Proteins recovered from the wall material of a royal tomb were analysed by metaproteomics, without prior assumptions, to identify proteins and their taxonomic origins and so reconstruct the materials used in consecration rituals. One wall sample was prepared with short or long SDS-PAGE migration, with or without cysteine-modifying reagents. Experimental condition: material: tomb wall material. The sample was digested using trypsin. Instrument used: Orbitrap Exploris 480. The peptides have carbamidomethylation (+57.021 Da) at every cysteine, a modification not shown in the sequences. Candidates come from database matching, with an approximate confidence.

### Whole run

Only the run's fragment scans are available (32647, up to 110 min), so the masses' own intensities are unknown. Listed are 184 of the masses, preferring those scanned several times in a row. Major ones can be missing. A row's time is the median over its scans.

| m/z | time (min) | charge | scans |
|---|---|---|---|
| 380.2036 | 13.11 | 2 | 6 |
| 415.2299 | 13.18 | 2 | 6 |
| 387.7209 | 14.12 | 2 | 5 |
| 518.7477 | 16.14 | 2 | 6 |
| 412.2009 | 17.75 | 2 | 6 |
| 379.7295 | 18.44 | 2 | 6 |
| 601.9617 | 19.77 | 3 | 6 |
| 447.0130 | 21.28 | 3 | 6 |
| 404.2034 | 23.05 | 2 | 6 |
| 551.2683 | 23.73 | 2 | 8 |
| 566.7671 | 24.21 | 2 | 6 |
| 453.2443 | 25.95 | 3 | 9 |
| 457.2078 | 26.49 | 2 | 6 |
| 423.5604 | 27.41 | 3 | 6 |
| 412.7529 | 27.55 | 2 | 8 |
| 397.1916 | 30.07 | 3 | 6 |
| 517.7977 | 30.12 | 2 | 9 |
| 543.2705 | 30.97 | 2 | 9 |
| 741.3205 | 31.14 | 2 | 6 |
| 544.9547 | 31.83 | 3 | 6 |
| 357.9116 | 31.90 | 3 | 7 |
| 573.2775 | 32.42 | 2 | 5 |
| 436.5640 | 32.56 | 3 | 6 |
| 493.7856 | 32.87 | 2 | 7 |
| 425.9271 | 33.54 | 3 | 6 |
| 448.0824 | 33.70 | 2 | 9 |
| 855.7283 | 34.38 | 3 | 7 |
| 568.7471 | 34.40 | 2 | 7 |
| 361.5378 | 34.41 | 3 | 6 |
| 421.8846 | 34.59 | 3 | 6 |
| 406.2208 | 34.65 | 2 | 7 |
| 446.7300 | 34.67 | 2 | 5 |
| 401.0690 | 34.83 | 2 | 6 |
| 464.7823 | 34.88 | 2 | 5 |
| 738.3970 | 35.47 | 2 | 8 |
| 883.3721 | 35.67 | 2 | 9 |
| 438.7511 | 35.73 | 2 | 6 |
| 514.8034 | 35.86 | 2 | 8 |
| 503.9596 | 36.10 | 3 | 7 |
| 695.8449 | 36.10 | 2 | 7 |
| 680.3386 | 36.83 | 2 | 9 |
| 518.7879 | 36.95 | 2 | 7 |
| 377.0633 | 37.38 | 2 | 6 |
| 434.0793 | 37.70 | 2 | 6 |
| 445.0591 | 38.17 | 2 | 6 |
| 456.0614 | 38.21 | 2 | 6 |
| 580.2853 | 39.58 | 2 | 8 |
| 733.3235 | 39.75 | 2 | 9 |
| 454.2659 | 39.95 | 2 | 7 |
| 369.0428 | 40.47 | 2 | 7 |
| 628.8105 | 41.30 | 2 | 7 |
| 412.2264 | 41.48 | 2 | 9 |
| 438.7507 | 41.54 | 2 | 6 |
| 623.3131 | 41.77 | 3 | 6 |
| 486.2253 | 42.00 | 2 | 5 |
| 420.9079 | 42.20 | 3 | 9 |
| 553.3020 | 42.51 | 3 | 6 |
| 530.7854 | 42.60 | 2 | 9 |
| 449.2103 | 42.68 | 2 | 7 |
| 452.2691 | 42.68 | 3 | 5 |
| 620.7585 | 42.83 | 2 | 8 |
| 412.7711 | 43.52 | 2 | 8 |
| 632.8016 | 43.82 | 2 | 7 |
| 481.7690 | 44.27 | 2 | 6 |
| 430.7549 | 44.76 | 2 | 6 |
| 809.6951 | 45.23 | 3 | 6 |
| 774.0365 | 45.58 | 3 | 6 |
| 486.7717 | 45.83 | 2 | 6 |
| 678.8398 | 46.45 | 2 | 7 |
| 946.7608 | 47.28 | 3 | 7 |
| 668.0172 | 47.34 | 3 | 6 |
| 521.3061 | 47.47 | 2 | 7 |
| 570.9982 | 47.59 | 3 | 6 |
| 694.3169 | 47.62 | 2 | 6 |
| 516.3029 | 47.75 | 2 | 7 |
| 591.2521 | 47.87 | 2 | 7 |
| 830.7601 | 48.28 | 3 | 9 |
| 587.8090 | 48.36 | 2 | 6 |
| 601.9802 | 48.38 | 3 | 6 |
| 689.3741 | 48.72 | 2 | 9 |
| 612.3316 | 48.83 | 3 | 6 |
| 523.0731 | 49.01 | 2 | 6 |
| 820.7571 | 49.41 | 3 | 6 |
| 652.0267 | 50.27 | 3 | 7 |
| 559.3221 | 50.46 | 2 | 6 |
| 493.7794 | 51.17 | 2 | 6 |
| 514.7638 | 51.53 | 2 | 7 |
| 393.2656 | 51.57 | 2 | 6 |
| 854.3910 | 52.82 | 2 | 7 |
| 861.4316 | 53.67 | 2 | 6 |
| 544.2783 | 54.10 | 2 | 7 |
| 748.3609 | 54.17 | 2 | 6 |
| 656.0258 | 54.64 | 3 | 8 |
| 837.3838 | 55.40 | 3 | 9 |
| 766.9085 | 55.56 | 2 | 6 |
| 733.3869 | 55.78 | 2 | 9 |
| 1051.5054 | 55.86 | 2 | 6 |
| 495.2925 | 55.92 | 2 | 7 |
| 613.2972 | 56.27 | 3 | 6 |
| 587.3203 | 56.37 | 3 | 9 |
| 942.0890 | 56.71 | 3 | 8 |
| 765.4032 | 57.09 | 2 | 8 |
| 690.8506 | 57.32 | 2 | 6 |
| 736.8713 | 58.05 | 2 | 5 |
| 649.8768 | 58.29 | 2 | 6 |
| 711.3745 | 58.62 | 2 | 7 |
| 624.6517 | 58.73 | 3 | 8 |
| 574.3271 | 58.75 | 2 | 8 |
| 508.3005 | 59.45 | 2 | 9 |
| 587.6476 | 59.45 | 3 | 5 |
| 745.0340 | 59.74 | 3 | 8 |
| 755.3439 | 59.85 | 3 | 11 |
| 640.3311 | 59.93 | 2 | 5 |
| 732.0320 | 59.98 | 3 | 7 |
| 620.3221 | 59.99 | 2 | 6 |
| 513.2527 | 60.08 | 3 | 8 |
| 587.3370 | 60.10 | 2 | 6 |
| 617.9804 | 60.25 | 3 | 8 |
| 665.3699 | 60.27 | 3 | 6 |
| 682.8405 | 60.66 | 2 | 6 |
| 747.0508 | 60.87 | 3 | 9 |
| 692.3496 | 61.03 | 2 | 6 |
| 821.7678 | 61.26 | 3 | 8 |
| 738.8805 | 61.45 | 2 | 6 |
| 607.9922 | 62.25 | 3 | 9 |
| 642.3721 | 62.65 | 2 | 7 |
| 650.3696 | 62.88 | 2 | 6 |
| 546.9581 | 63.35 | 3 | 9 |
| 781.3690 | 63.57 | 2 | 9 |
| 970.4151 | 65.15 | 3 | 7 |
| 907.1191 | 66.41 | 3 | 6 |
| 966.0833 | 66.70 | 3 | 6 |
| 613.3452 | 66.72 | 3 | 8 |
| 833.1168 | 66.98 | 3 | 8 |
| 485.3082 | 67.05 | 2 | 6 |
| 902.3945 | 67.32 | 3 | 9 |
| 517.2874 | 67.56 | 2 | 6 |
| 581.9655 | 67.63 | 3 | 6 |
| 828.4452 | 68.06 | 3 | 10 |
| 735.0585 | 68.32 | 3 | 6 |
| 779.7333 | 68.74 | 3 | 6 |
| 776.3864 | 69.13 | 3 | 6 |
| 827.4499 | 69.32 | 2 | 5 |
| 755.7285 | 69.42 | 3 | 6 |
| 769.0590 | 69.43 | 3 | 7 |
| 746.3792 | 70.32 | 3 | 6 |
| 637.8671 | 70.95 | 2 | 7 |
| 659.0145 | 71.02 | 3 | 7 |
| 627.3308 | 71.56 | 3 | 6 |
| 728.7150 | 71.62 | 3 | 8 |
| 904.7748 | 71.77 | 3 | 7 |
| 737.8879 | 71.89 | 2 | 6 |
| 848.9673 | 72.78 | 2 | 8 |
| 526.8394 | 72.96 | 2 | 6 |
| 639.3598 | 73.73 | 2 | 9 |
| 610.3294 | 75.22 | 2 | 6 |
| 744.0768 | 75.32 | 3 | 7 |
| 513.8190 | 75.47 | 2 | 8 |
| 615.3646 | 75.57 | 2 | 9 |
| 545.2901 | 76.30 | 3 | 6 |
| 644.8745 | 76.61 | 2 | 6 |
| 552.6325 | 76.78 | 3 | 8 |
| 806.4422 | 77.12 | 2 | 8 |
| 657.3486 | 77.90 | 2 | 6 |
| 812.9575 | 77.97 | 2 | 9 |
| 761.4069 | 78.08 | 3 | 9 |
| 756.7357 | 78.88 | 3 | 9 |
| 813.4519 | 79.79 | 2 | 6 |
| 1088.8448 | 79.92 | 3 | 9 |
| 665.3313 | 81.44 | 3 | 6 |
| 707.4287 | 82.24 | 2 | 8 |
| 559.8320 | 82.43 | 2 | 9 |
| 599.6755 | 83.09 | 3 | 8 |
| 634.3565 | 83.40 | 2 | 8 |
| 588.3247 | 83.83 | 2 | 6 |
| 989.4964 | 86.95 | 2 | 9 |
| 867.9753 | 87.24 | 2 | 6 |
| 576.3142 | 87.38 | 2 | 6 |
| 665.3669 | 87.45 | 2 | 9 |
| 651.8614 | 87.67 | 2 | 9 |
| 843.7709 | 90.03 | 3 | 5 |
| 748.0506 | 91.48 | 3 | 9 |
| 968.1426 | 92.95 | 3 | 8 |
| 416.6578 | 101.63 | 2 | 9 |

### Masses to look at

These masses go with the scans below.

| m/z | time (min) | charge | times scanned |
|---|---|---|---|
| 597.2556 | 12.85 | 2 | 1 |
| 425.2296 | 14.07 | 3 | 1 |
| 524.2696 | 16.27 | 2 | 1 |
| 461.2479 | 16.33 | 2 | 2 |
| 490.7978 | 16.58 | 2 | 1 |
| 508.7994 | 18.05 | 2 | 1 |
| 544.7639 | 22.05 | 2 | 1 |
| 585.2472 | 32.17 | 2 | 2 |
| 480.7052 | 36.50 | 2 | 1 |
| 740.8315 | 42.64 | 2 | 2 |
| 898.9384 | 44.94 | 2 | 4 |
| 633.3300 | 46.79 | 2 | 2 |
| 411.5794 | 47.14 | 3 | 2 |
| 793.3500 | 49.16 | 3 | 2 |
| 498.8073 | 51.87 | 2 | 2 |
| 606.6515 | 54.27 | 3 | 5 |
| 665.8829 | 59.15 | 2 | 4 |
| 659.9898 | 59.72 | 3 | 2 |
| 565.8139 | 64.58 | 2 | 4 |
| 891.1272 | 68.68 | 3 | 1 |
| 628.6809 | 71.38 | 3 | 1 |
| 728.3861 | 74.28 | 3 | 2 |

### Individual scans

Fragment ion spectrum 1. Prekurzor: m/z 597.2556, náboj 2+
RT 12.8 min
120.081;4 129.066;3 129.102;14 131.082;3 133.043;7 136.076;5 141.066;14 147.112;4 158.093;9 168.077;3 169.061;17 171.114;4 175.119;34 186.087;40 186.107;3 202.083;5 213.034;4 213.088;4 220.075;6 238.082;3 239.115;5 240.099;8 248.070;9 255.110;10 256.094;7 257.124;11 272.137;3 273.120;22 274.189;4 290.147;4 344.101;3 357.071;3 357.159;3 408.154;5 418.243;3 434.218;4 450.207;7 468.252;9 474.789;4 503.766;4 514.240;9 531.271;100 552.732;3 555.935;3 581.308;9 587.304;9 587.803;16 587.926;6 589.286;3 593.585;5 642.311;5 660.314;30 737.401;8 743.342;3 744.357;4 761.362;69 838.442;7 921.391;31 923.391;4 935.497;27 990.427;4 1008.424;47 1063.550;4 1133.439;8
Match: ANSCTEPCVR
Est. probability: 99%
Explained peaks:
* 175.12 = y1
* 274.19 = y2
* 434.22 = y3
* 531.27 = y4
* 660.31 = y5
* 761.36 = y6
* 921.39 = y7
* 1008.42 = y8
* 186.09 = b2
* 273.12 = b3
* 514.24 = y4-NH3
* 552.73 = y9-H2O²⁺
* 168.08 = b2-H2O
* 169.06 = b2-NH3
* 255.11 = b3-H2O
* 256.09 = b3-NH3
* 158.09 = a2
* 202.08 = int. NS
* 220.08 = int. SC-CO
* 248.07 = int. SC
* 357.16 = int. PCV
* 133.04 = imm. C(cam)

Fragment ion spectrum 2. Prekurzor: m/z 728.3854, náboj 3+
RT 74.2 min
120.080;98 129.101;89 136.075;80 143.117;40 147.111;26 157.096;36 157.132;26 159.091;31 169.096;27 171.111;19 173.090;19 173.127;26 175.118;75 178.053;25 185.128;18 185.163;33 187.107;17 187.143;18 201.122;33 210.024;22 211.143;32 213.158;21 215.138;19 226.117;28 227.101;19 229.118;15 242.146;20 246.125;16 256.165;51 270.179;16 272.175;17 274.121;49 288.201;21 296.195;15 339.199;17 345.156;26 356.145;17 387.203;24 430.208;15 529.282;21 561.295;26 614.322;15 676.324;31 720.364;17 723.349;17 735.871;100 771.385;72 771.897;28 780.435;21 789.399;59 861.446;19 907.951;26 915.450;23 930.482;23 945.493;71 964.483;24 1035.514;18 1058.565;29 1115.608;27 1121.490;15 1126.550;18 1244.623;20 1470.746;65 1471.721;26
Match: VGVLCLAPEEGLGVLDEEKR
Est. probability: 99%
Explained peaks:
* 175.12 = y1
* 561.30 = y4
* 676.32 = y5
* 789.40 = y6
* 945.49 = y8
* 1058.57 = y9
* 1115.61 = y10
* 1244.62 = y11
* 1470.75 = y13
* 735.87 = y13²⁺
* 771.39 = y14²⁺
* 907.95 = y16²⁺
* 964.48 = y17²⁺
* 157.10 = b2
* 256.17 = b3
* 529.28 = b5
* 614.32 = y11-NH3²⁺
* 129.10 = a2
* 143.12 = int. GL-CO
* 157.13 = int. LA-CO
* 169.10 = int. AP
* 171.11 = int. GL
* 185.13 = int. LA
* 185.16 = int. VL-CO
* 201.12 = int. LD-CO
* 213.16 = int. VL
* 227.10 = int. PE
* 229.12 = int. LD
* 246.13 = int. LC-CO
* 270.18 = int. GVL
* 274.12 = int. LC
* 345.16 = int. CLA
* 356.15 = int. PEE
* 387.20 = int. LCL
* 430.21 = int. GVLC

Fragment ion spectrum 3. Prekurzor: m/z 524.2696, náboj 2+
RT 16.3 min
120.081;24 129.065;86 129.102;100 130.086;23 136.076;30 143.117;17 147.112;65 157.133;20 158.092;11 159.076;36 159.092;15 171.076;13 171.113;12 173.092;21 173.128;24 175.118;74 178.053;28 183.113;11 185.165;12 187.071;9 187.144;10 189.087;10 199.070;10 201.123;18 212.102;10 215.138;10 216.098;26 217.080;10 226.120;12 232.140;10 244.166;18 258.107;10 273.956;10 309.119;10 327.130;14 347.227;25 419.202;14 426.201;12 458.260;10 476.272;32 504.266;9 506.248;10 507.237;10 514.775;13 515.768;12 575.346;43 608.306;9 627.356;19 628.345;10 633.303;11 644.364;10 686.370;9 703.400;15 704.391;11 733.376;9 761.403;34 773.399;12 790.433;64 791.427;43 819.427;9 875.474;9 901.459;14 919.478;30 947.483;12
Match: GAESQVESIK
Est. probability: 99%
Explained peaks:
* 147.11 = y1
* 347.23 = y3
* 476.27 = y4
* 575.35 = y5
* 703.40 = y6
* 790.43 = y7
* 919.48 = y8
* 129.07 = b2
* 258.11 = b3
* 129.10 = y1-H2O
* 130.09 = y1-NH3
* 458.26 = y4-H2O
* 686.37 = y6-NH3
* 773.40 = y7-NH3
* 901.46 = y8-H2O
* 327.13 = b4-H2O

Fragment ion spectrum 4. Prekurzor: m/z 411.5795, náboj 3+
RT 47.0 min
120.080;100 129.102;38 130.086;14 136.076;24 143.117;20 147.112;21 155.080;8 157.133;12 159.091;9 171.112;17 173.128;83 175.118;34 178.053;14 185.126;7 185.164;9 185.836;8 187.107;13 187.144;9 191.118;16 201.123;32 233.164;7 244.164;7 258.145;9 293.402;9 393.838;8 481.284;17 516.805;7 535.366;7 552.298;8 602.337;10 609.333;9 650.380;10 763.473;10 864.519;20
Match: TVAPTLDKFLK
Est. probability: 99%
Explained peaks:
* 147.11 = y1
* 535.37 = y4
* 650.38 = y5
* 763.47 = y6
* 864.52 = y7
* 481.28 = y8²⁺
* 516.81 = y9²⁺
* 201.12 = b2
* 129.10 = y1-H2O
* 130.09 = y1-NH3
* 173.13 = a2
* 244.16 = a3
* 143.12 = int. VA-CO
* 171.11 = int. VA
* 120.08 = imm. F

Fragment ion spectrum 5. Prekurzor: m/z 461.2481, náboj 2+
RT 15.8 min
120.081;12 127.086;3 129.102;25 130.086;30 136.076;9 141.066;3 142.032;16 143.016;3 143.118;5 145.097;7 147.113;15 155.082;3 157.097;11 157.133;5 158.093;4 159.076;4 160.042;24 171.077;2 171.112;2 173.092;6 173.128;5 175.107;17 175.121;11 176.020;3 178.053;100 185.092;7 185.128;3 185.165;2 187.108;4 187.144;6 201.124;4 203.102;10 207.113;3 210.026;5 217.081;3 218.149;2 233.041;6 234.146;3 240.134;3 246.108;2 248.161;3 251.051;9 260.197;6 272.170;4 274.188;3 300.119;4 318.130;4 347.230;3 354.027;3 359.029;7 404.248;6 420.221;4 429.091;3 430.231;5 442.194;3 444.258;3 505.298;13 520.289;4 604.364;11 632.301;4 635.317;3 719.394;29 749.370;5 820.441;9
Match: TTDVTGTVK
Est. probability: 99%
Explained peaks:
* 147.11 = y1
* 347.23 = y3
* 404.25 = y4
* 505.30 = y5
* 604.36 = y6
* 719.39 = y7
* 820.44 = y8
* 203.10 = b2
* 318.13 = b3
* 129.10 = y1-H2O
* 130.09 = y1-NH3
* 185.09 = b2-H2O
* 300.12 = b3-H2O
* 175.11 = a2

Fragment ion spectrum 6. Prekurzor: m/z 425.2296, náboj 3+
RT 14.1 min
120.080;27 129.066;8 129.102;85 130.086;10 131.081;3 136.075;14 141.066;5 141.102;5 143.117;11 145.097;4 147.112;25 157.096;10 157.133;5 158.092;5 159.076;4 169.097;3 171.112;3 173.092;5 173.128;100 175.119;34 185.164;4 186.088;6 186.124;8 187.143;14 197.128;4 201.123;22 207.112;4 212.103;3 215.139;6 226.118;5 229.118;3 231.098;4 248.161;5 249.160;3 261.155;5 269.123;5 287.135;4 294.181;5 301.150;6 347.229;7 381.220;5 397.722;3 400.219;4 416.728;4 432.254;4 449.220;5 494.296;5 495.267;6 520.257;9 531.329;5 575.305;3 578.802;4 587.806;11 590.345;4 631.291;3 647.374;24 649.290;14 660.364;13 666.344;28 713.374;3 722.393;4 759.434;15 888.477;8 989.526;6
Match: VGGATEVEVKER
Est. probability: 99%
Explained peaks:
* 175.12 = y1
* 432.25 = y3
* 531.33 = y4
* 660.36 = y5
* 759.43 = y6
* 888.48 = y7
* 989.53 = y8
* 495.27 = y8²⁺
* 587.81 = y11²⁺
* 157.10 = b2
* 158.09 = y1-NH3
* 287.14 = y2-NH3
* 578.80 = y11-H2O²⁺
* 129.10 = a2
* 186.12 = a3
* 186.09 = int. GGA

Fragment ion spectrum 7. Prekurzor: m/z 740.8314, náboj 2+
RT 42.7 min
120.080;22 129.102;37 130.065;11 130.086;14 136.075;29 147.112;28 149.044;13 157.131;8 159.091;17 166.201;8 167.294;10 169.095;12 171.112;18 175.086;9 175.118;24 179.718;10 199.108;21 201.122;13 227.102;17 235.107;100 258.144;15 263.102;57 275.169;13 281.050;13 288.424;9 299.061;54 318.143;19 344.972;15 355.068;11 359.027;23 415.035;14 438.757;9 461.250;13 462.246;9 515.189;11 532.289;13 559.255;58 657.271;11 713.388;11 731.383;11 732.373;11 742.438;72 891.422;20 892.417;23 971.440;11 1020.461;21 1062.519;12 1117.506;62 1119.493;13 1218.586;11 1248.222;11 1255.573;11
Match: DFTPECQAAWQK
Est. probability: 99%
Explained peaks:
* 147.11 = y1
* 275.17 = y2
* 461.25 = y3
* 532.29 = y4
* 731.38 = y6
* 891.42 = y7
* 1020.46 = y8
* 1117.51 = y9
* 559.26 = y9²⁺
* 263.10 = b2
* 129.10 = y1-H2O
* 130.09 = y1-NH3
* 258.14 = y2-NH3
* 235.11 = a2
* 171.11 = int. TP-CO
* 199.11 = int. TP
* 227.10 = int. PE
* 515.19 = int. PECQ
* 120.08 = imm. F
* 159.09 = imm. W

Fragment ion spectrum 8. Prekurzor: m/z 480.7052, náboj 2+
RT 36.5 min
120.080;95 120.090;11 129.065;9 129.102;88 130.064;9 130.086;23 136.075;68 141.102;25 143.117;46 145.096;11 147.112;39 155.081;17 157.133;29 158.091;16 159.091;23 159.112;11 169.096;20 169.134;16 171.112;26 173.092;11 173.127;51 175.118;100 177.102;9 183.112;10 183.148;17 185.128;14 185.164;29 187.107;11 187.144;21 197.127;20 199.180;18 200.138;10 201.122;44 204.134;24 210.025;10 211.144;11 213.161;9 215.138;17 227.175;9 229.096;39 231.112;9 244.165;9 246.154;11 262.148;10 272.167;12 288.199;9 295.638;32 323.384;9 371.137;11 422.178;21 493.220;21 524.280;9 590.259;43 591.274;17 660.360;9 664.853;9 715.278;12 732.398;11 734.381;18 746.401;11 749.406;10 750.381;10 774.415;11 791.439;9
Match: no peptide assigned

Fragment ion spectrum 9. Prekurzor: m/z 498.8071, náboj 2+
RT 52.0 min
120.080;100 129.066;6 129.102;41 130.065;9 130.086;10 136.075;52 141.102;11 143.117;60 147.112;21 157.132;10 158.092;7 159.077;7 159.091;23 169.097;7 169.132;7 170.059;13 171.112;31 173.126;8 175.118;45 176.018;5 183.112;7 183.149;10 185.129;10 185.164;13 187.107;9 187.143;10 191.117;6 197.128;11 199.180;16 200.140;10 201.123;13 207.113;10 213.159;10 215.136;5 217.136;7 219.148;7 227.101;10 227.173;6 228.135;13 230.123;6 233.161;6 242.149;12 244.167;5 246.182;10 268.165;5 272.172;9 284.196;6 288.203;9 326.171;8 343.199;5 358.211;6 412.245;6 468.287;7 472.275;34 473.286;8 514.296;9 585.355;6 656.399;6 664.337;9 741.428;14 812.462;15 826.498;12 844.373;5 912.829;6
Match: AVGLAIPEVK
Est. probability: 99%
Explained peaks:
* 147.11 = y1
* 246.18 = y2
* 472.28 = y4
* 585.36 = y5
* 656.40 = y6
* 826.50 = y8
* 171.11 = b2
* 228.14 = b3
* 129.10 = y1-H2O
* 130.09 = y1-NH3
* 143.12 = a2
* 200.14 = a3
* 242.15 = int. GLA
* 326.17 = int. PEV

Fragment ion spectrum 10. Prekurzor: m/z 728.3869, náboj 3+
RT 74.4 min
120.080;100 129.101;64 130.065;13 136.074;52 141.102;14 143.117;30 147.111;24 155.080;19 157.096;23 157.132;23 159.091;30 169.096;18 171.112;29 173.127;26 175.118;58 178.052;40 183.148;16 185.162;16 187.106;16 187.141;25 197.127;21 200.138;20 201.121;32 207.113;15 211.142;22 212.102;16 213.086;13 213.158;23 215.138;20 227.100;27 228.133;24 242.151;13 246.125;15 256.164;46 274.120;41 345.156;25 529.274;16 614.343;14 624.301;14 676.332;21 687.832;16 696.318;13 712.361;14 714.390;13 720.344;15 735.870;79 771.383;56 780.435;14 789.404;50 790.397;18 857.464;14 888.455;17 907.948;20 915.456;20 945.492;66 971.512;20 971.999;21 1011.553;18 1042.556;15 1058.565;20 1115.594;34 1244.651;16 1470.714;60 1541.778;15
Same precursor as scan 2 and at about the same time. The peaks in common include scan 2's y6, y8, y9, y10, y13, y13²⁺, y14²⁺ and y16²⁺.
Match: VGVLCLAPEEGLGVLDEEKR
Est. probability: 99%
Explained peaks:
* 175.12 = y1
* 676.33 = y5
* 789.40 = y6
* 888.46 = y7
* 945.49 = y8
* 1058.57 = y9
* 1115.59 = y10
* 1244.65 = y11
* 1470.71 = y13
* 735.87 = y13²⁺
* 1541.78 = y14
* 771.38 = y14²⁺
* 907.95 = y16²⁺
* 1042.56 = y19²⁺
* 157.10 = b2
* 256.16 = b3
* 529.27 = b5
* 129.10 = a2
* 228.13 = int. GLG
* 345.16 = int. CLA

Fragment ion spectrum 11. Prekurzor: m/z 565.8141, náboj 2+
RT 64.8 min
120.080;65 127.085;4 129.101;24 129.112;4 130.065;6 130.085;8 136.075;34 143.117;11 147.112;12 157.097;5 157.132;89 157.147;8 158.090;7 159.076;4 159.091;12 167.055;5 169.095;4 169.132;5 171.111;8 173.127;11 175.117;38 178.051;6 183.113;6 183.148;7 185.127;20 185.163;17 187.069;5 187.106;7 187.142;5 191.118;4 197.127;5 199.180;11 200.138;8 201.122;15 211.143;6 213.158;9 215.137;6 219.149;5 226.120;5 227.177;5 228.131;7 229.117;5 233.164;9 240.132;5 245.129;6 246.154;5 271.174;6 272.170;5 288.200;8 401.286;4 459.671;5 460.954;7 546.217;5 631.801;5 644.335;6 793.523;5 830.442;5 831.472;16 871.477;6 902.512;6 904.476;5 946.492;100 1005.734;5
Match: not identified

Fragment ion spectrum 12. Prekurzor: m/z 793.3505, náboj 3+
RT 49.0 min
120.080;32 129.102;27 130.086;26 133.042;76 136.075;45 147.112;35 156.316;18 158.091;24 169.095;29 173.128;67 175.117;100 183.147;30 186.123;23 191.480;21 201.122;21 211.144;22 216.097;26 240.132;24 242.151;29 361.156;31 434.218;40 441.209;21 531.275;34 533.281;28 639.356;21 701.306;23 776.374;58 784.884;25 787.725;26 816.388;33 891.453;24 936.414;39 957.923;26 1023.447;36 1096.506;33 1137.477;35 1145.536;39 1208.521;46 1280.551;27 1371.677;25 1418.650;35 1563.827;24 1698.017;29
Match: SLCSPCGPTPLANSCNEVCVR
Est. probability: 99%
Explained peaks:
* 175.12 = y1
* 434.22 = y3
* 533.28 = y4
* 776.37 = y6
* 936.41 = y7
* 1023.45 = y8
* 1137.48 = y9
* 1208.52 = y10
* 1418.65 = y12
* 201.12 = b2
* 361.16 = b3
* 158.09 = y1-NH3
* 701.31 = y12-NH3²⁺
* 173.13 = a2
* 183.15 = int. PL-CO
* 211.14 = int. PL
* 133.04 = imm. C(cam)

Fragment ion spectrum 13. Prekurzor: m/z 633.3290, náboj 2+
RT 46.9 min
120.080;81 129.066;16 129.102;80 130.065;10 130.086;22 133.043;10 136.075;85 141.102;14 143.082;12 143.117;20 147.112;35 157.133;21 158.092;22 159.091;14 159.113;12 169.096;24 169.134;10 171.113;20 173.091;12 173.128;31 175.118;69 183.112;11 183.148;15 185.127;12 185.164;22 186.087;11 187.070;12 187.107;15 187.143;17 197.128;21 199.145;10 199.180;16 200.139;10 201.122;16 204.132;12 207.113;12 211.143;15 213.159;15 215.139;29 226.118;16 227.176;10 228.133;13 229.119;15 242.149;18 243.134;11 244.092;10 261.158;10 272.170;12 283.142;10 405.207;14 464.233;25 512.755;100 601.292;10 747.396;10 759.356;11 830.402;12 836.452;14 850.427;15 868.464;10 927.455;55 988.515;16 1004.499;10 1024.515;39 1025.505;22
Match: AGLPPATYFSGGK
Est. probability: 99%
Explained peaks:
* 147.11 = y1
* 204.13 = y2
* 261.16 = y3
* 759.36 = y7
* 830.40 = y8
* 927.46 = y9
* 464.23 = y9²⁺
* 1024.52 = y10
* 512.76 = y10²⁺
* 129.07 = b2
* 242.15 = b3
* 129.10 = y1-H2O
* 130.09 = y1-NH3
* 187.11 = y2-NH3
* 120.08 = imm. F
* 136.08 = imm. Y

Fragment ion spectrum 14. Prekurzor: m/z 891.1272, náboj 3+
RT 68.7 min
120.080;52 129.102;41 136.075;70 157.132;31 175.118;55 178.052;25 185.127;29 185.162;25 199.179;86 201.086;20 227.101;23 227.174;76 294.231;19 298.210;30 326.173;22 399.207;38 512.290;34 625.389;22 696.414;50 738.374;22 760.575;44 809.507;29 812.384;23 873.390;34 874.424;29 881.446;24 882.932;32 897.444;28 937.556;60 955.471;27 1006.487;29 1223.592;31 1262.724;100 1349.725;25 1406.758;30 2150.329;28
Match: IIAEYATTEGDTGSPEVQIALLSHR
Est. probability: 99%
Explained peaks:
* 175.12 = y1
* 399.21 = y3
* 512.29 = y4
* 625.39 = y5
* 696.41 = y6
* 809.51 = y7
* 937.56 = y8
* 1262.72 = y11
* 1349.73 = y12
* 1406.76 = y13
* 955.47 = y18²⁺
* 227.17 = b2
* 298.21 = b3
* 199.18 = a2
* 157.13 = int. IA-CO
* 185.13 = int. IA
* 201.09 = int. AE
* 227.10 = int. PE
* 136.08 = imm. Y

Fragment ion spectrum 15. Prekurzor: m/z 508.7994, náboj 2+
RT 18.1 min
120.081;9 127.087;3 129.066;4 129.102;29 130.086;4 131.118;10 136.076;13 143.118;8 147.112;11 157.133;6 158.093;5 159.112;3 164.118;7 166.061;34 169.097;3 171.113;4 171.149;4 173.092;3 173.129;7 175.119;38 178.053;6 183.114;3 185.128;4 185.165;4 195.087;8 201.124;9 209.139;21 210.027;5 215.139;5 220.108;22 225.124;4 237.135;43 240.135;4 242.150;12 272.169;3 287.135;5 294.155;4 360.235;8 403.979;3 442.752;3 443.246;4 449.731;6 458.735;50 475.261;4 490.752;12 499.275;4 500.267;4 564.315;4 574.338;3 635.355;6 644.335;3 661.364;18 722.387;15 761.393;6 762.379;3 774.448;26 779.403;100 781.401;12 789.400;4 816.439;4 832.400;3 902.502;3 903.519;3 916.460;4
Match: IQLSVDGKR isolated at M+1
Est. probability: 99%
Explained peaks:
* 175.12 = y1
* 360.24 = y3
* 475.26 = y4
* 574.34 = y5
* 661.36 = y6
* 774.45 = y7
* 902.50 = y8
* 242.15 = b2
* 158.09 = y1-NH3
* 644.34 = y6-NH3
* 442.75 = y8-H2O²⁺
* 443.25 = y8-NH3²⁺
* 225.12 = b2-NH3

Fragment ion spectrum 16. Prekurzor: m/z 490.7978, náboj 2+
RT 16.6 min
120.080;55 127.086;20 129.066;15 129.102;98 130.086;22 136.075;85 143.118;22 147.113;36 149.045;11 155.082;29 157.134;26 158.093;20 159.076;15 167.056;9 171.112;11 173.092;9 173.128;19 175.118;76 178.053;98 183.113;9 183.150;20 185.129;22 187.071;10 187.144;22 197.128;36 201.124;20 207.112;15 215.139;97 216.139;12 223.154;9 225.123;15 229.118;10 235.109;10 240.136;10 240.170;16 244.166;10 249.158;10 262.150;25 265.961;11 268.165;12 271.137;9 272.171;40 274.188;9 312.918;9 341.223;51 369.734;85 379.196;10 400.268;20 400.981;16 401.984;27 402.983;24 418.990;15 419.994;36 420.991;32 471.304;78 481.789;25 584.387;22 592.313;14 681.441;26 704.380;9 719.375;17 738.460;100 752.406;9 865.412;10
Match: EIGPIAKPR
Est. probability: 99%
Explained peaks:
* 175.12 = y1
* 272.17 = y2
* 400.27 = y3
* 471.30 = y4
* 584.39 = y5
* 681.44 = y6
* 341.22 = y6²⁺
* 738.46 = y7
* 369.73 = y7²⁺
* 158.09 = y1-NH3
* 225.12 = b2-H2O
* 379.20 = b4-H2O
* 215.14 = a2
* 481.79 = precursor-H2O²⁺
* 268.17 = int. IGP

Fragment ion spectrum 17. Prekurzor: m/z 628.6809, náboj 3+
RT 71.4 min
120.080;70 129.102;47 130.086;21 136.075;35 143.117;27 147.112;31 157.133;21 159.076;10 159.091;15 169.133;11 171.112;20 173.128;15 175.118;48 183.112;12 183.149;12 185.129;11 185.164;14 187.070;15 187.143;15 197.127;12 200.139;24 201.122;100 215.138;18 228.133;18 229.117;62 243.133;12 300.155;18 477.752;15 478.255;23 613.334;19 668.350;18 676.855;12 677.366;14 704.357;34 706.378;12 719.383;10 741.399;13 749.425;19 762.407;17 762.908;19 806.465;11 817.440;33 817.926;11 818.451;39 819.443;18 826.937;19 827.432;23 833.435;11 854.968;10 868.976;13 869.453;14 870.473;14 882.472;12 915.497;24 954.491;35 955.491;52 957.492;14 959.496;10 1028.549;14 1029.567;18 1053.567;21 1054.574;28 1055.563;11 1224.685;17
Match: no peptide assigned

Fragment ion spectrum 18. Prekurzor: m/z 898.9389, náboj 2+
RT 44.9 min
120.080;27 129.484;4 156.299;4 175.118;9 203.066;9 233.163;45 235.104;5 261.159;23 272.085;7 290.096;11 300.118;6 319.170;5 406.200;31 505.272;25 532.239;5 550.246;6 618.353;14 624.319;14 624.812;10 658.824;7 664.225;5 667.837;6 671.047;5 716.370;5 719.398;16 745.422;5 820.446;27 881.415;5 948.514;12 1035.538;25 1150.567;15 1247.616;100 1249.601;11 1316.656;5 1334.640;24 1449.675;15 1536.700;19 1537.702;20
Match: LFSDSPDSQTTIVSGSR
Est. probability: 99%
Explained peaks:
* 175.12 = y1
* 319.17 = y3
* 406.20 = y4
* 505.27 = y5
* 618.35 = y6
* 719.40 = y7
* 820.45 = y8
* 948.51 = y9
* 1035.54 = y10
* 1150.57 = y11
* 1247.62 = y12
* 624.32 = y12²⁺
* 1334.64 = y13
* 667.84 = y13²⁺
* 1449.68 = y14
* 1536.70 = y15
* 261.16 = b2
* 550.25 = b5
* 1316.66 = y13-H2O
* 658.82 = y13-H2O²⁺
* 532.24 = b5-H2O
* 233.16 = a2
* 203.07 = int. SD
* 272.09 = int. SDS-H2O
* 290.10 = int. SDS
* 300.12 = int. DSP
* 120.08 = imm. F
* 1537.70 = y15+i

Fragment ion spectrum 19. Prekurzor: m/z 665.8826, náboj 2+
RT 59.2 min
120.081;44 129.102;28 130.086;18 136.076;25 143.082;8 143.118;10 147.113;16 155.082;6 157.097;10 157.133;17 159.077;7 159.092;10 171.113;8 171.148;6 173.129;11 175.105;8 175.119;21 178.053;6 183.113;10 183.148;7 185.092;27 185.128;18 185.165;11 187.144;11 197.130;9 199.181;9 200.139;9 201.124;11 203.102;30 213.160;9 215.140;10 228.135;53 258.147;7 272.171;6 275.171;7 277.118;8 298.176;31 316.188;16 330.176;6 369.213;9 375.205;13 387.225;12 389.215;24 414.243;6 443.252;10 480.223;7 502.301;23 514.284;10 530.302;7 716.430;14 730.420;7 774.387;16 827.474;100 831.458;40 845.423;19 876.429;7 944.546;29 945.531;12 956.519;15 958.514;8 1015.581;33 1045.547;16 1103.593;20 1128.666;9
Match: TTIAIDTIINQK
Est. probability: 65%
Other contenders: TTIAIDTILNQK (30%)
The sequence fits with Ile and with Leu.
Explained peaks under the best match:
* 147.11 = y1
* 275.17 = y2
* 389.22 = y3
* 502.30 = y4
* 716.43 = y6
* 831.46 = y7
* 944.55 = y8
* 1015.58 = y9
* 1128.67 = y10
* 203.10 = b2
* 316.19 = b3
* 387.23 = b4
* 129.10 = y1-H2O
* 130.09 = y1-NH3
* 258.15 = y2-NH3
* 185.09 = b2-H2O
* 298.18 = b3-H2O
* 369.21 = b4-H2O
* 175.11 = a2
* 443.25 = int. IDTI

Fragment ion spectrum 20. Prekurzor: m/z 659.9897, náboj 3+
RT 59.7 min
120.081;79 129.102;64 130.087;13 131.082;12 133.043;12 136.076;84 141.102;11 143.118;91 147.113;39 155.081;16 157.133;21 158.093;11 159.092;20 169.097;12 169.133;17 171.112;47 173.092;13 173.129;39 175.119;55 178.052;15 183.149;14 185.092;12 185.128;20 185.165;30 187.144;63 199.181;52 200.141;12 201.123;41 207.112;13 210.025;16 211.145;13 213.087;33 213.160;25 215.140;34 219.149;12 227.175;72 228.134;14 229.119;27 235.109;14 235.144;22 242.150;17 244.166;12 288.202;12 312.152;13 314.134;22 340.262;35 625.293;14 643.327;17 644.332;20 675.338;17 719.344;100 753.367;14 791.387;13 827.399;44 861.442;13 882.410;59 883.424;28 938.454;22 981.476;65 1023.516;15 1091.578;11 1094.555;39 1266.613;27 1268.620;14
Match: GLLDPDTPVDQPSPFDHK
Est. probability: 75%
Explained peaks:
* 147.11 = y1
* 643.33 = y5
* 827.40 = y7
* 1266.61 = y11
* 171.11 = b2
* 1023.52 = b10
* 129.10 = y1-H2O
* 130.09 = y1-NH3
* 938.45 = y8-NH3
* 625.29 = y11-NH3²⁺
* 675.34 = y12-H2O²⁺
* 791.39 = b8-H2O
* 143.12 = a2
* 314.13 = int. PDT
* 120.08 = imm. F

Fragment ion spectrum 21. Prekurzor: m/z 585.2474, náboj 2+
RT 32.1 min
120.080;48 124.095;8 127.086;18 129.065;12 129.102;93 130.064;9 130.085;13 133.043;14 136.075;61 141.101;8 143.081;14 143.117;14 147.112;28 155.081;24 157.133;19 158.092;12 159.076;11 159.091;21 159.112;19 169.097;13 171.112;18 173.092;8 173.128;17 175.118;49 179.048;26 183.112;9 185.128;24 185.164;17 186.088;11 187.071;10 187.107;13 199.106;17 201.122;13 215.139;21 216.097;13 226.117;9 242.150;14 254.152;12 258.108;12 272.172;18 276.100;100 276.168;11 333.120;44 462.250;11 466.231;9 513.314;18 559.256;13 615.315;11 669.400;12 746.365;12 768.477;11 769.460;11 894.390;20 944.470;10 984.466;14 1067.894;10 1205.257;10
Match: KFWNTCGPC
Est. probability: 95%
Explained peaks:
* 179.05 = y1
* 276.10 = y2
* 333.12 = y3
* 276.17 = b2
* 462.25 = b3
* 894.39 = b7
* 559.26 = b4-NH3
* 120.08 = imm. F
* 133.04 = imm. C(cam)
* 159.09 = imm. W

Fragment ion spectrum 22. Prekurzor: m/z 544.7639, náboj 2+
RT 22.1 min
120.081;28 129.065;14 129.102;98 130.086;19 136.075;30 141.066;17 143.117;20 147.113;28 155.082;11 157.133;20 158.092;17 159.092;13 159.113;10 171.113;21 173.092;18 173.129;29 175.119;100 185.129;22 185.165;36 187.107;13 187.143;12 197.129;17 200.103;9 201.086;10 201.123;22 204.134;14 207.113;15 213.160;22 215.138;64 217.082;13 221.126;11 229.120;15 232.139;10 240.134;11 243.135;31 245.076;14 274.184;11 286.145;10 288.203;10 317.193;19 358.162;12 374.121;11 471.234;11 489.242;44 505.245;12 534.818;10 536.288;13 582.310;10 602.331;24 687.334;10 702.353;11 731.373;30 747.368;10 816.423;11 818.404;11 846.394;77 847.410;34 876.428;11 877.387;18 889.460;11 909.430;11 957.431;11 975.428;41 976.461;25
Match: IEDELGDAAR
Est. probability: 99%
Explained peaks:
* 175.12 = y1
* 317.19 = y3
* 489.24 = y5
* 602.33 = y6
* 731.37 = y7
* 846.39 = y8
* 975.43 = y9
* 243.14 = b2
* 358.16 = b3
* 158.09 = y1-NH3
* 471.23 = y5-H2O
* 957.43 = y9-H2O
* 215.14 = a2
* 374.12 = int. EDE

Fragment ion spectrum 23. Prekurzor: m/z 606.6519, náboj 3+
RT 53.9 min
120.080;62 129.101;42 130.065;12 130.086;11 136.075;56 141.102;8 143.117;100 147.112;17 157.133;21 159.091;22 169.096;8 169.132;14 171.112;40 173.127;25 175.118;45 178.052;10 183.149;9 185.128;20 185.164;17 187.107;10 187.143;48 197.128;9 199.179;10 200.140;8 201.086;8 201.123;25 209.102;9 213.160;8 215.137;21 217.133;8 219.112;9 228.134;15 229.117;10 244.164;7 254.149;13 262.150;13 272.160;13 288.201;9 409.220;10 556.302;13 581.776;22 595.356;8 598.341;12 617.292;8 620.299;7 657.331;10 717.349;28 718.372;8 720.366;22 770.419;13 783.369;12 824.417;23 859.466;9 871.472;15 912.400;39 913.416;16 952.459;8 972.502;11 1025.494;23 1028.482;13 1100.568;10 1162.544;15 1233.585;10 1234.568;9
Match: GITISIAHIEYQTESR
Est. probability: 99%
Explained peaks:
* 175.12 = y1
* 262.15 = y2
* 620.30 = y5
* 783.37 = y6
* 912.40 = y7
* 1025.49 = y8
* 1162.54 = y9
* 581.78 = y9²⁺
* 1233.59 = y10
* 617.29 = y10²⁺
* 717.35 = y12²⁺
* 824.42 = y14²⁺
* 171.11 = b2
* 272.16 = b3
* 254.15 = b3-H2O
* 143.12 = a2
* 244.16 = a3
* 157.13 = int. IA-CO
* 173.13 = int. IS-CO
* 185.13 = int. IA
* 187.14 = int. IT-CO
* 197.13 = int. IT-H2O
* 201.12 = int. IS
* 209.10 = int. AH
* 215.14 = int. IT
* 409.22 = int. SIAH
* 136.08 = imm. Y

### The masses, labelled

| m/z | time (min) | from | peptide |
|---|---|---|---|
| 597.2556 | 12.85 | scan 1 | ANSCTEPCVR |
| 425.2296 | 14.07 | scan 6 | VGGATEVEVKER |
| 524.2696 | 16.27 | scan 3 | GAESQVESIK |
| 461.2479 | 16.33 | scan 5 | TTDVTGTVK |
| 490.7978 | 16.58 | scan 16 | EIGPIAKPR |
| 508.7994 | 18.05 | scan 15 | IQLSVDGKR isolated at M+1 |
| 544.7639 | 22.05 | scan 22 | IEDELGDAAR |
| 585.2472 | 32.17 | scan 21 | KFWNTCGPC |
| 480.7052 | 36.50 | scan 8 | unassigned |
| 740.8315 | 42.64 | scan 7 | DFTPECQAAWQK |
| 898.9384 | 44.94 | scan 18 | LFSDSPDSQTTIVSGSR |
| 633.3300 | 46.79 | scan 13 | AGLPPATYFSGGK |
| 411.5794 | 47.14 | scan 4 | TVAPTLDKFLK |
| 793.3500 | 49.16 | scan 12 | SLCSPCGPTPLANSCNEVCVR |
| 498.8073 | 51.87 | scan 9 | AVGLAIPEVK |
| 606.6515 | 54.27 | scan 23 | GITISIAHIEYQTESR |
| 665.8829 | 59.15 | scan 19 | TTIAIDTIINQK (I or L uncertain) |
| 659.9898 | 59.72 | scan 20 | GLLDPDTPVDQPSPFDHK (uncertain) |
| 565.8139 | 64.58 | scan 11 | unassigned |
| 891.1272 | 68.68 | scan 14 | IIAEYATTEGDTGSPEVQIALLSHR |
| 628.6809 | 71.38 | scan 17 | unassigned |
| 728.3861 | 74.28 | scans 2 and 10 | VGVLCLAPEEGLGVLDEEKR |